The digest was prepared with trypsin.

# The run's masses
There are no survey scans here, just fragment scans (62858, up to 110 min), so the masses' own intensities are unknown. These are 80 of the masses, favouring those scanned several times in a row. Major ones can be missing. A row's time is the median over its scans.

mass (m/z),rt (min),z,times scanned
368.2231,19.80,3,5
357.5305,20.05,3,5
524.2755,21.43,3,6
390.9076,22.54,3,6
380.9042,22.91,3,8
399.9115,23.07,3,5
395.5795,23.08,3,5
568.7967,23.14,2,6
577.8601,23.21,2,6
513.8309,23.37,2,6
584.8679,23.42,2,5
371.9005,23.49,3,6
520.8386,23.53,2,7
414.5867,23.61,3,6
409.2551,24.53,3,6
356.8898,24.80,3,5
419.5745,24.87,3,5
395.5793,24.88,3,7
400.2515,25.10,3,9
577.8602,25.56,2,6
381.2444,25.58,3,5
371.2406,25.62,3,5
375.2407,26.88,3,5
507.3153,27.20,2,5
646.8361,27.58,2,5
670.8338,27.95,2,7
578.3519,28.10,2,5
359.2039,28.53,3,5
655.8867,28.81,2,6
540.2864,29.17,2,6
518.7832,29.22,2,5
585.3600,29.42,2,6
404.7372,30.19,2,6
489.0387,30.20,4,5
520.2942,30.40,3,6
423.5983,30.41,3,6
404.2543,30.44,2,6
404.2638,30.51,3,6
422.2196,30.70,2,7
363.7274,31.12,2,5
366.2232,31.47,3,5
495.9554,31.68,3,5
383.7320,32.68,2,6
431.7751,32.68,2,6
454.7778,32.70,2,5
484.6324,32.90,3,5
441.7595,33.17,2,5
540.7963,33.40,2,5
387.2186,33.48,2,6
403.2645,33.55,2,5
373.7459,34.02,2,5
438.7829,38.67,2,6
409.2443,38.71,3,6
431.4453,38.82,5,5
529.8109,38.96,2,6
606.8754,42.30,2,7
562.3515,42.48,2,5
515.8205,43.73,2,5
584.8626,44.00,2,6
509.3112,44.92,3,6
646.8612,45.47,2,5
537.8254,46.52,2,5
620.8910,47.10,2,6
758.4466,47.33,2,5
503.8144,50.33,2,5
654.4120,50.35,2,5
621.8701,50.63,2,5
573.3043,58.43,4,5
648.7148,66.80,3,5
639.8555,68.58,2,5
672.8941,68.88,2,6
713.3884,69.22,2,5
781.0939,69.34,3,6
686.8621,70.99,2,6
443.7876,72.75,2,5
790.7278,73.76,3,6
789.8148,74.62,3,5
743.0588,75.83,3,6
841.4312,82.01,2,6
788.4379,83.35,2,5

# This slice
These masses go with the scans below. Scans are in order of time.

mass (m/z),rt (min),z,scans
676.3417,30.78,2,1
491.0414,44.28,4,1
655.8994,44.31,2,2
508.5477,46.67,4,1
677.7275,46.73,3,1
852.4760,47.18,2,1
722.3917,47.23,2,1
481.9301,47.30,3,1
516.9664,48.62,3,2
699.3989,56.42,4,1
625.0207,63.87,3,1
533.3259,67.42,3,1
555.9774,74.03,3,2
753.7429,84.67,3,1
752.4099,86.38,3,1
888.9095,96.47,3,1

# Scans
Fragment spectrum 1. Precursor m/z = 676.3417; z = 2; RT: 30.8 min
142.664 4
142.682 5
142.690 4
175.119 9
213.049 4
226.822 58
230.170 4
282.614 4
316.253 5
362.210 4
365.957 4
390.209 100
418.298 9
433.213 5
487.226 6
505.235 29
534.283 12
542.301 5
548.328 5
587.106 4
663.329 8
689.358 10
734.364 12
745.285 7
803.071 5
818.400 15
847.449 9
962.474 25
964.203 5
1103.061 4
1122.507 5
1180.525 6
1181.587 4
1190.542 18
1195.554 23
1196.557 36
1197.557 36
Ions assigned: y1+ +R 175.119, y3+ +SQ 390.209, y4+ +N(+0.98) 505.235, y6+ +AL 689.358, y7+ +E 818.400, b2+ +(+304.21)-ND 534.283, b3+ +E 663.329, b4+ +A 734.364, b5+ +L 847.449, b6+ +N(+0.98) 962.474, y4-H2O+ 487.226
Putative IDs:
1) (+304.21)-NDEALN(+0.98)SQR - 99%

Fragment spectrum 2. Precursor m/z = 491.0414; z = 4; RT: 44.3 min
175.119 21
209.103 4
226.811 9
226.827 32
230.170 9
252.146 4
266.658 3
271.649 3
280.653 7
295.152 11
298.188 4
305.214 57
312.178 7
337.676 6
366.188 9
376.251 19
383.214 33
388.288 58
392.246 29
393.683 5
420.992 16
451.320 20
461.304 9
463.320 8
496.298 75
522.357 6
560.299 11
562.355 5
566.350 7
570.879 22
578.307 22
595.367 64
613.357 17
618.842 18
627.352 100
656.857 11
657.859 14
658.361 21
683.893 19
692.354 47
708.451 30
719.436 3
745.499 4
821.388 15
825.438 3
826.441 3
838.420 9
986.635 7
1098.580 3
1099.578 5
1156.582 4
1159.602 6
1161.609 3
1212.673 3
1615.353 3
Ions assigned: y1+ +R 175.119, y2+ +H 312.178, y3+ +A 383.214, y4+ +I 496.298, y5+ +V 595.367, y5++ 298.188, y6+ +I 708.451, y7++ +K(+304.21) 570.879, b1+ +(+304.21)-A 376.251, b3+ +DS 578.307, b4+ +N 692.354, b5+ +E 821.388, b6++ +K(+304.21) 627.352, b7++ +I 683.893, y2-NH3+ 295.152, y3-NH3+ 366.188, b3-H2O+ 560.299, b6-NH3++ 618.842, AH internal 209.103, EK(+304.21) internal 562.355, tag ion 305.214
Putative IDs:
1) (+304.21)-ADSNEK(+304.21)IVIAHR - 99%

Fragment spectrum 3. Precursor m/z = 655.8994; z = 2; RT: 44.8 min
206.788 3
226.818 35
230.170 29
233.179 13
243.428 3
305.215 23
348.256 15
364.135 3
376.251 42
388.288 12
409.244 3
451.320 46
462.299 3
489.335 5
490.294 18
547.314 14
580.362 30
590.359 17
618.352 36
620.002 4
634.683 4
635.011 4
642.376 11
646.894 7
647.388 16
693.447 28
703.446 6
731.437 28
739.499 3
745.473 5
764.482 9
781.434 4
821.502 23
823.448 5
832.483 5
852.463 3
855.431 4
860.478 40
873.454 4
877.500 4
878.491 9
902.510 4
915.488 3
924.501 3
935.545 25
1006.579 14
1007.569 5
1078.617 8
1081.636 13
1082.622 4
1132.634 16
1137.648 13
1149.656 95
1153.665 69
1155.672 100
Ions assigned: y1+ +K(+304.21) 451.320, y2+ +E 580.362, y3+ +L 693.447, y4+ +A 764.482, y5+ +G 821.502, y6+ +N 935.545, b1+ +(+304.21)-A 376.251, b2+ +N 490.294, b3+ +G 547.314, b4+ +A 618.352, b5+ +L 731.437, b6+ +E 860.478, a1+ 348.256, a2+ 462.299, a4+ 590.359, a5+ 703.446, a6+ 832.483, precursor-H2O++ 646.894, precursor-NH3++ 647.388, tag ion 305.215
Putative IDs:
1) (+304.21)-ANGALEK(+304.21) - 99%

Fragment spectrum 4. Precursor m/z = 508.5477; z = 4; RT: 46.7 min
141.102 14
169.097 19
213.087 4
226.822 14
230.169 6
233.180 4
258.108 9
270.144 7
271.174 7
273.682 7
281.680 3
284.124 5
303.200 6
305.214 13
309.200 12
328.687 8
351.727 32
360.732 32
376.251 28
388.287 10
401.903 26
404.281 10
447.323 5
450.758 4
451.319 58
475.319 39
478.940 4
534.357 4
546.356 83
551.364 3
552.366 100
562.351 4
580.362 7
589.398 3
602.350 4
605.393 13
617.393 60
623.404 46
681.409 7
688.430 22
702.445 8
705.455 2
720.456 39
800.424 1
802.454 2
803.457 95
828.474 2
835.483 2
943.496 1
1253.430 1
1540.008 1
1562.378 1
Ions assigned: y1+ +K(+304.21) 451.319, y2+ +E 580.362, y3+ +T 681.409, y4+ +F 828.474, y5+ +D 943.496, b1+ +(+304.21)-V 404.281, b2++ +H 271.174, b3++ +D 328.687, b5++ +K(+304.21)D 602.350, b5+++ 401.903, y2-H2O+ 562.351, y2-H2O++ 281.680, tag ion 305.214
Putative IDs:
1) (+304.21)-VHDK(+304.21)DFTEK(+304.21) - 99%
Probably mixed in: (+304.21)-AVAAADPATK(+304.21) (3+, m/z 508.31): b2+ 475.319, b3+ 546.356, y2+ 552.366, b4+ 617.393, y3+ 623.404, b5+ 688.430, y4+ 720.456, b6+ 803.457, y5+ 835.483

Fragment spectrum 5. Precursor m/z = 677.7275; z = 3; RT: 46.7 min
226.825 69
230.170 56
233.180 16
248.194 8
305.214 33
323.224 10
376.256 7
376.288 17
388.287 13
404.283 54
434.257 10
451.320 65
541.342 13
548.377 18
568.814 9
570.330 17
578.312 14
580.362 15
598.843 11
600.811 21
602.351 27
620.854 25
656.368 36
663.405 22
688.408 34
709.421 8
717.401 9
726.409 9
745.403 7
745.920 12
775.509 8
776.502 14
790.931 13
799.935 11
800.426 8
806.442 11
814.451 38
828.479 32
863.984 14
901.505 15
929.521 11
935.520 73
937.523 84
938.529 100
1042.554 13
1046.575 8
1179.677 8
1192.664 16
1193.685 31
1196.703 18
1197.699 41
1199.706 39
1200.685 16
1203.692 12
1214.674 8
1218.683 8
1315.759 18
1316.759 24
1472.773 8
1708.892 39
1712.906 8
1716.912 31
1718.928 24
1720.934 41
Same neutral mass as scan 4, in a different charge state and at about the same time. Recurring here: that scan's b1+, b5++, y1+, y2+ and y4+.
Ions assigned: y1+ +K(+304.21) 451.320, y2+ +E 580.362, y4+ +FT 828.479, y6++ +K(+304.21)D 688.408, y7++ +D 745.920, y8++ +H 814.451, b1+ +(+304.21)-V 404.283, b2+ +H 541.342, b3+ +D 656.368, b5+ +K(+304.21)D 1203.692, b5++ 602.351, b7++ +FT 726.409, b8++ +E 790.931, y3-H2O+ 663.405, b7-H2O++ 717.401, a1+ 376.288, HDK(+304.21)D internal 800.426, tag ion 305.214
Putative IDs:
1) (+304.21)-VHDK(+304.21)DFTEK(+304.21) - 99%

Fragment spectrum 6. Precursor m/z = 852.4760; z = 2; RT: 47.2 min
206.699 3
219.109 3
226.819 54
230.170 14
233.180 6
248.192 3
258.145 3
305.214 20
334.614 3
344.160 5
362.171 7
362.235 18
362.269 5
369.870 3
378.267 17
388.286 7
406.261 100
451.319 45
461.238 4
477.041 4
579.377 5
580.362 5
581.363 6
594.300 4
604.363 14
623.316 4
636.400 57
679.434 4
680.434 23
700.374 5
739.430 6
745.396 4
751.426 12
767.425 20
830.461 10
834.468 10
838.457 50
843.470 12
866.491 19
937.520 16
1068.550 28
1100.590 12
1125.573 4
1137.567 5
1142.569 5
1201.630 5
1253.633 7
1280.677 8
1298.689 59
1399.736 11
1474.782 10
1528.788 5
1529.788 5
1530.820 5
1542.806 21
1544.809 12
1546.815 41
Ions assigned: y1+ +K(+304.21) 451.319, y2+ +Q 579.377, y3+ +G 636.400, y4+ +D 751.426, y5+ +S 838.457, y6+ +V 937.520, y7+ +Y 1100.590, y8+ +T 1201.630, y9+ +P 1298.689, b1+ +(+304.21)-T 406.261, b3+ +PT 604.363, b4+ +Y 767.425, b5+ +V 866.491, b7+ +SD 1068.550, b8+ +G 1125.573, b9+ +Q 1253.633, y9-H2O+ 1280.677, a1+ 378.267, a4+ 739.430, precursor-H2O++ 843.470, PTY-H2O internal 344.160, PTY internal 362.171, PTYV internal 461.238, tag ion 305.214
Putative IDs:
1) (+304.21)-TPTYVSDGQK(+304.21) - 99%

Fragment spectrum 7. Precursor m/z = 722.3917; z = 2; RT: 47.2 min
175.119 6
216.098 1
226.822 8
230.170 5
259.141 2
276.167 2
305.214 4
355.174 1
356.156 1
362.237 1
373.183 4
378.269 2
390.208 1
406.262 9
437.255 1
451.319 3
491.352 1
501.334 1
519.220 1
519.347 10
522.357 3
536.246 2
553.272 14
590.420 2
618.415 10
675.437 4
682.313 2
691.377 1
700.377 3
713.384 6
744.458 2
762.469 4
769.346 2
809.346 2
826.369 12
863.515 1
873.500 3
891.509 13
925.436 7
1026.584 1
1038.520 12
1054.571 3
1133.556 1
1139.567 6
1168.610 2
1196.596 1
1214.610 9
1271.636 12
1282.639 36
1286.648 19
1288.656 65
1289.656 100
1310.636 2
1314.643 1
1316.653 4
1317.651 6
Ions assigned: y1+ +R 175.119, y2+ +T 276.167, y3+ +N 390.208, y4+ +Y 553.272, y5+ +E 682.313, y6+ +S 769.346, y7+ +G 826.369, y8+ +V 925.436, y9+ +L 1038.520, b1+ +(+304.21)-T 406.262, b2+ +L 519.347, b3+ +V 618.415, b4+ +G 675.437, b5+ +S 762.469, b6+ +E 891.509, b7+ +Y 1054.571, b8+ +N 1168.610, y2-NH3+ 259.141, y3-NH3+ 373.183, y4-NH3+ 536.246, y7-NH3+ 809.346, b2-H2O+ 501.334, b5-H2O+ 744.458, b6-H2O+ 873.500, a1+ 378.269, a2+ 491.352, a3+ 590.420, a6+ 863.515, a7+ 1026.584, precursor-H2O++ 713.384, tag ion 305.214
Putative IDs:
1) (+304.21)-TLVGSEYNTR - 99%

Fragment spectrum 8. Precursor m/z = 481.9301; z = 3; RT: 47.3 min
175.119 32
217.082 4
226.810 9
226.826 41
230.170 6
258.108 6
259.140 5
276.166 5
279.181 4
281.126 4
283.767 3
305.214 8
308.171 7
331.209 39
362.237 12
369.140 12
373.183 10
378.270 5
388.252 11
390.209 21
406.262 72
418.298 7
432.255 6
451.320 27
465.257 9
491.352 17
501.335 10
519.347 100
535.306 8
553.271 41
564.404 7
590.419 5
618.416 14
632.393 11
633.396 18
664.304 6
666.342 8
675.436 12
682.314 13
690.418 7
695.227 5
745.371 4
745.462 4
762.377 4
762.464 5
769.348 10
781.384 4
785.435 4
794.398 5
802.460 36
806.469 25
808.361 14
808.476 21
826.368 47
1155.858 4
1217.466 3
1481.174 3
Same neutral mass as scan 7, in a different charge state and at about the same time. The peaks in common include that scan's b5+, y1+, y2+, y3+, y4+, y5+, y6+ and y7+.
Ions assigned: y1+ +R 175.119, y2+ +T 276.166, y3+ +N 390.209, y4+ +Y 553.271, y5+ +E 682.314, y6+ +S 769.348, y7+ +G 826.368, b1+ +(+304.21)-T 406.262, b2+ +L 519.347, b3+ +V 618.416, b4+ +G 675.436, b5+ +S 762.464, y2-NH3+ 259.140, y3-NH3+ 373.183, y5-H2O+ 664.304, y7-H2O+ 808.361, b2-H2O+ 501.335, a1+ 378.270, a2+ 491.352, a3+ 590.419, SE internal 217.082, tag ion 305.214
Putative IDs:
1) (+304.21)-TLVGSEYNTR - 99%

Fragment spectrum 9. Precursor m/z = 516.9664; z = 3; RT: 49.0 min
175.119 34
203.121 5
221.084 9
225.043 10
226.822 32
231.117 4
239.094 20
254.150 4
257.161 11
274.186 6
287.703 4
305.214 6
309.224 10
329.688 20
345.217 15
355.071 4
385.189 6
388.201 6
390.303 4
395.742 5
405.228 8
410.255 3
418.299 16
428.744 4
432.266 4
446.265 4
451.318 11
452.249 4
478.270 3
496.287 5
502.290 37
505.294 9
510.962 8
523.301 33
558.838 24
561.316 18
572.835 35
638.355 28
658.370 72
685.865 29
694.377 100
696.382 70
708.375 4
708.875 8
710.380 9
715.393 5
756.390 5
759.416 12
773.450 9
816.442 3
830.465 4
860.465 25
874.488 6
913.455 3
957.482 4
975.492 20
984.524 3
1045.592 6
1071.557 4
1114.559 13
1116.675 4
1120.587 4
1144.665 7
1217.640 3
Ions assigned: y1+ +R 175.119, y2+ +V 274.186, y3+ +M 405.228, y5+ +GV 561.316, y6+ +P 658.370, y6++ 329.688, y7+ +T 759.416, y8+ +T 860.465, y9+ +D 975.492, b1+ +(+304.21)-I 418.299, b2++ +R 287.703, b3++ +D 345.217, b4++ +T 395.742, b5++ +T 446.265, b7+ +PG 1045.592, b7++ 523.301, b8+ +V 1144.665, b8++ 572.835, b9++ +M 638.355, y2-NH3+ 257.161, y3-NH3+ 388.201, y9-H2O+ 957.482, y10-NH3+ 1114.559, b4-NH3+ 773.450, b5-NH3+ 874.488, a1+ 390.303, a8+ 1116.675, precursor-H2O+++ 510.962, VM-CO internal 203.121, VM internal 231.117, PGV internal 254.150, PGVM internal 385.189, tag ion 305.214
Putative IDs:
1) (+304.21)-IRDTTPGVMVR - 99%

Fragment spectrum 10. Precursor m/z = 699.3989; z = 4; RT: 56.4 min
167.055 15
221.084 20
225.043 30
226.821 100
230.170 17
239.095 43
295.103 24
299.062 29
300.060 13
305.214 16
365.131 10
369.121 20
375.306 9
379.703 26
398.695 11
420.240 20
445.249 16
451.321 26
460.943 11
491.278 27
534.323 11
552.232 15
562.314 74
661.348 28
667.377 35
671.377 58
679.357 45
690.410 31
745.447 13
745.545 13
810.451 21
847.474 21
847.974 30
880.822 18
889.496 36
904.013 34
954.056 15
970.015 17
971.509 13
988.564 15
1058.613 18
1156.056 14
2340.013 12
Ions assigned: y1+ +K(+304.21) 451.321, y4+ +ETE 810.451, y6++ +HK(+304.21) 690.410, y9++ +GQE 847.474, y10++ +L 904.013, y13++ +PLV 1058.613, b2+ +(+304.21)-AD 491.278, b4+ +TS 679.357, b6+ +PL 889.496, b7+ +V 988.564, b4-H2O+ 661.348, tag ion 305.214, y9++ isotope 847.974
Putative IDs:
1) (+304.21)-ADTSPLVLGQEHK(+304.21)ETEK(+304.21) - 99%

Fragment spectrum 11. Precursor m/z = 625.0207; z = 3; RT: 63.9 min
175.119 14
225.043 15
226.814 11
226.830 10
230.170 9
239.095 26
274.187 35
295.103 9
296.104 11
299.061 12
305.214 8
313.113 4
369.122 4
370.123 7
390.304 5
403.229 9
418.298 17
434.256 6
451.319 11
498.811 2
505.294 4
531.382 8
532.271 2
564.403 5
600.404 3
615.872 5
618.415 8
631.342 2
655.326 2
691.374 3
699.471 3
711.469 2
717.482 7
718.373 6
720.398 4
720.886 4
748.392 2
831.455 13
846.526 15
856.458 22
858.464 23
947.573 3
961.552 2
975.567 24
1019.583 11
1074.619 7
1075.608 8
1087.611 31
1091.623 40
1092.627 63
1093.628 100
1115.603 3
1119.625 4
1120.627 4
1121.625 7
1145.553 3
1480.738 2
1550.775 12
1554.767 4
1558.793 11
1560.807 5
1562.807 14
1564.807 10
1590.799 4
Ions assigned: y1+ +K(+304.21) 451.319, y2+ +I 564.403, y3+ +F 711.469, y5++ +RE 498.811, y9++ 720.398, b1+ +(+304.21)-E 434.256, b2+ +A 505.294, b3+ +W 691.374, b4+ +G 748.392, b8++ 655.326, y2-NH3++ 274.187, b7-NH3+ 1145.553, tag ion 305.214
Putative IDs:
1) (+304.21)-EAWGEREFIK(+304.21) - 70%
2) (+304.21)-EAWGEREFLK(+304.21) - 15%

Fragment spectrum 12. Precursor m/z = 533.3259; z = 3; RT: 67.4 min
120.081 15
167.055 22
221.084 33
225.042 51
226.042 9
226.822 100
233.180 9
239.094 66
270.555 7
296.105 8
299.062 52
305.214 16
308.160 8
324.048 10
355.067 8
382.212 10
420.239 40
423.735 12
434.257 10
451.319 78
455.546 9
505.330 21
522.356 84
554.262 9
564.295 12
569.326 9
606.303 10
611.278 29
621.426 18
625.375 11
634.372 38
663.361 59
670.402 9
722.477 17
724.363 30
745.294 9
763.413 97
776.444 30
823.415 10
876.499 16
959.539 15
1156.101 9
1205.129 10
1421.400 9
Ions assigned: y1+ +K(+304.21) 451.319, y2+ +A 522.356, y3+ +V 621.426, y4+ +T 722.477, b2+ +(+304.21)-SL 505.330, b3+ +E 634.372, b4+ +E 763.413, b5+ +I 876.499, b6-H2O+ 959.539, tag ion 305.214
Putative IDs:
1) (+304.21)-SLEEITVAK(+304.21) - 99%

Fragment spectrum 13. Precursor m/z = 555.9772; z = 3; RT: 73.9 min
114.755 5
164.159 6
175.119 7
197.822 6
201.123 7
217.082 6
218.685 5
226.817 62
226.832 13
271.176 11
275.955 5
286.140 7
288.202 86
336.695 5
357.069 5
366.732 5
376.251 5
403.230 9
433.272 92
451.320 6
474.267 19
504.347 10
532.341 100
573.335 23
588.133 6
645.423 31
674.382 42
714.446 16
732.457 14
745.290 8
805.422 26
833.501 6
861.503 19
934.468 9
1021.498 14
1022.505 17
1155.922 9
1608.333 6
Ions assigned: y1+ +R 175.119, y2+ +I 288.202, y3+ +D 403.230, y4+ +A 474.267, y5+ +V 573.335, y6+ +T 674.382, y7+ +M 805.422, y8+ +E 934.468, y9+ +S 1021.498, b1+ +(+304.21)-Q 433.272, b2+ +V 532.341, b3+ +L 645.423, b4+ +S 732.457, b5+ +E 861.503, y2-NH3+ 271.176, b4-H2O+ 714.446, a2+ 504.347, a5+ 833.501, LS internal 201.123, SE internal 217.082, VAD internal 286.140, y9+ isotope 1022.505
Putative IDs:
1) (+304.21)-QVLSEMTVADIR - 99%

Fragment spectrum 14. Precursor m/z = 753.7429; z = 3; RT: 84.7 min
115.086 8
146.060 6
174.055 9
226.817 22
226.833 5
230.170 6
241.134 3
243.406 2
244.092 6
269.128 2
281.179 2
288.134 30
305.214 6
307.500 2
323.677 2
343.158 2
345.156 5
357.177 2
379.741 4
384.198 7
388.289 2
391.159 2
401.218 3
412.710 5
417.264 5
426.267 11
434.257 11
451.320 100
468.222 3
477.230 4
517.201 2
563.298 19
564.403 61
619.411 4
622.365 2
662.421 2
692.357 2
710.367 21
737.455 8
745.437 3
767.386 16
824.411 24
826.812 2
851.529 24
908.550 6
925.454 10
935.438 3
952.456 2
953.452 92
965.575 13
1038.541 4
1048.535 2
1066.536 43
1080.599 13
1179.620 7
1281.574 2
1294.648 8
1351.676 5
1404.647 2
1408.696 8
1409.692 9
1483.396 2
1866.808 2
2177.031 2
Ions assigned: y1+ +K(+304.21) 451.320, y2+ +L 564.403, y4+ +PW(+3.99) 851.529, y4++ 426.267, y5+ +G 908.550, y6+ +G 965.575, y7+ +D 1080.599, b1+ +(+304.21)-E 434.257, b2+ +E 563.298, b3+ +F 710.367, b4+ +G 767.386, b5+ +G 824.411, b6+ +E 953.452, b7+ +L 1066.536, b8+ +I 1179.620, b9+ +D 1294.648, b10+ +G 1351.676, b11+ +G 1408.696, y3-NH3+ 737.455, b3-H2O+ 692.357, b6-H2O+ 935.438, b7-H2O+ 1048.535, a6+ 925.454, a7+ 1038.541, GGE internal 244.092, PW(+3.99) internal 288.134, IDGG internal 343.158, GPW(+3.99) internal 345.156, GGEL internal 357.177, EFGG internal 391.159, PW(+3.99)L internal 401.218, tag ion 305.214, b11+ isotope 1409.692
Putative IDs:
1) (+304.21)-EEFGGELIDGGPW(+3.99)LK(+304.21) - 90%

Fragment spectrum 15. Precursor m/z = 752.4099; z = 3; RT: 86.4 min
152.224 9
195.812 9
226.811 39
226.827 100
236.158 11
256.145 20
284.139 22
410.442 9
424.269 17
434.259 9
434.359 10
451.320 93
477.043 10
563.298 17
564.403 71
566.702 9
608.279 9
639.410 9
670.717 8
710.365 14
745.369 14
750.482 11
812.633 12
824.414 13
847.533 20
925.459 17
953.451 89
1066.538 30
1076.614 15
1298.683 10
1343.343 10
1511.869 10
Against scan 14, this peptide measures about 4.00 Da lighter. The peaks in common include that scan's b1+, b2+, b3+, b5+, b6+, b7+, y1+ and y2+. Moved by the same mass, divided by the ion's charge: that scan's y4+ to 847.533, y4++ to 424.269, y7+ to 1076.614.
Ions assigned: y1+ +K(+304.21) 451.320, y2+ +L 564.403, y3+ +W 750.482, y4+ +P 847.533, y4++ 424.269, y7+ +DGG 1076.614, b1+ +(+304.21)-E 434.259, b2+ +E 563.298, b3+ +F 710.365, b5+ +GG 824.414, b6+ +E 953.451, b7+ +L 1066.538, a6+ 925.459, PW-CO internal 256.145, PW internal 284.139
Putative IDs:
1) (+304.21)-EEFGGELIDGGPWLK(+304.21) - 99%

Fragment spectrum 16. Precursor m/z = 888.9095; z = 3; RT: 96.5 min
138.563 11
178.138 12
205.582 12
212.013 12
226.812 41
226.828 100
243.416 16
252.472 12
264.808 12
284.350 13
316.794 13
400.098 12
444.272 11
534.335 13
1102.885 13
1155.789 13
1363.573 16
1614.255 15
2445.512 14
Ions assigned: nothing assigned
Putative IDs: unidentified

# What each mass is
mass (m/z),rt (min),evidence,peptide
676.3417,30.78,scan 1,(+304.21)-NDEALN(+0.98)SQR
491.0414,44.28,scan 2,(+304.21)-ADSNEK(+304.21)IVIAHR
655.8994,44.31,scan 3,(+304.21)-ANGALEK(+304.21)
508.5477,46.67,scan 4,(+304.21)-VHDK(+304.21)DFTEK(+304.21)
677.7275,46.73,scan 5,(+304.21)-VHDK(+304.21)DFTEK(+304.21)
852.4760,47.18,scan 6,(+304.21)-TPTYVSDGQK(+304.21)
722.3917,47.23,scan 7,(+304.21)-TLVGSEYNTR
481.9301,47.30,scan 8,(+304.21)-TLVGSEYNTR
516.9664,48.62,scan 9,(+304.21)-IRDTTPGVMVR
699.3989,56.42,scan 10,(+304.21)-ADTSPLVLGQEHK(+304.21)ETEK(+304.21)
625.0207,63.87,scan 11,(+304.21)-EAWGEREFIK(+304.21) (I or L uncertain)
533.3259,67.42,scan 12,(+304.21)-SLEEITVAK(+304.21)
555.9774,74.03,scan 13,(+304.21)-QVLSEMTVADIR
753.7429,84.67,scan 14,(+304.21)-EEFGGELIDGGPW(+3.99)LK(+304.21)
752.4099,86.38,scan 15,(+304.21)-EEFGGELIDGGPWLK(+304.21)
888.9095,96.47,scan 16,unknown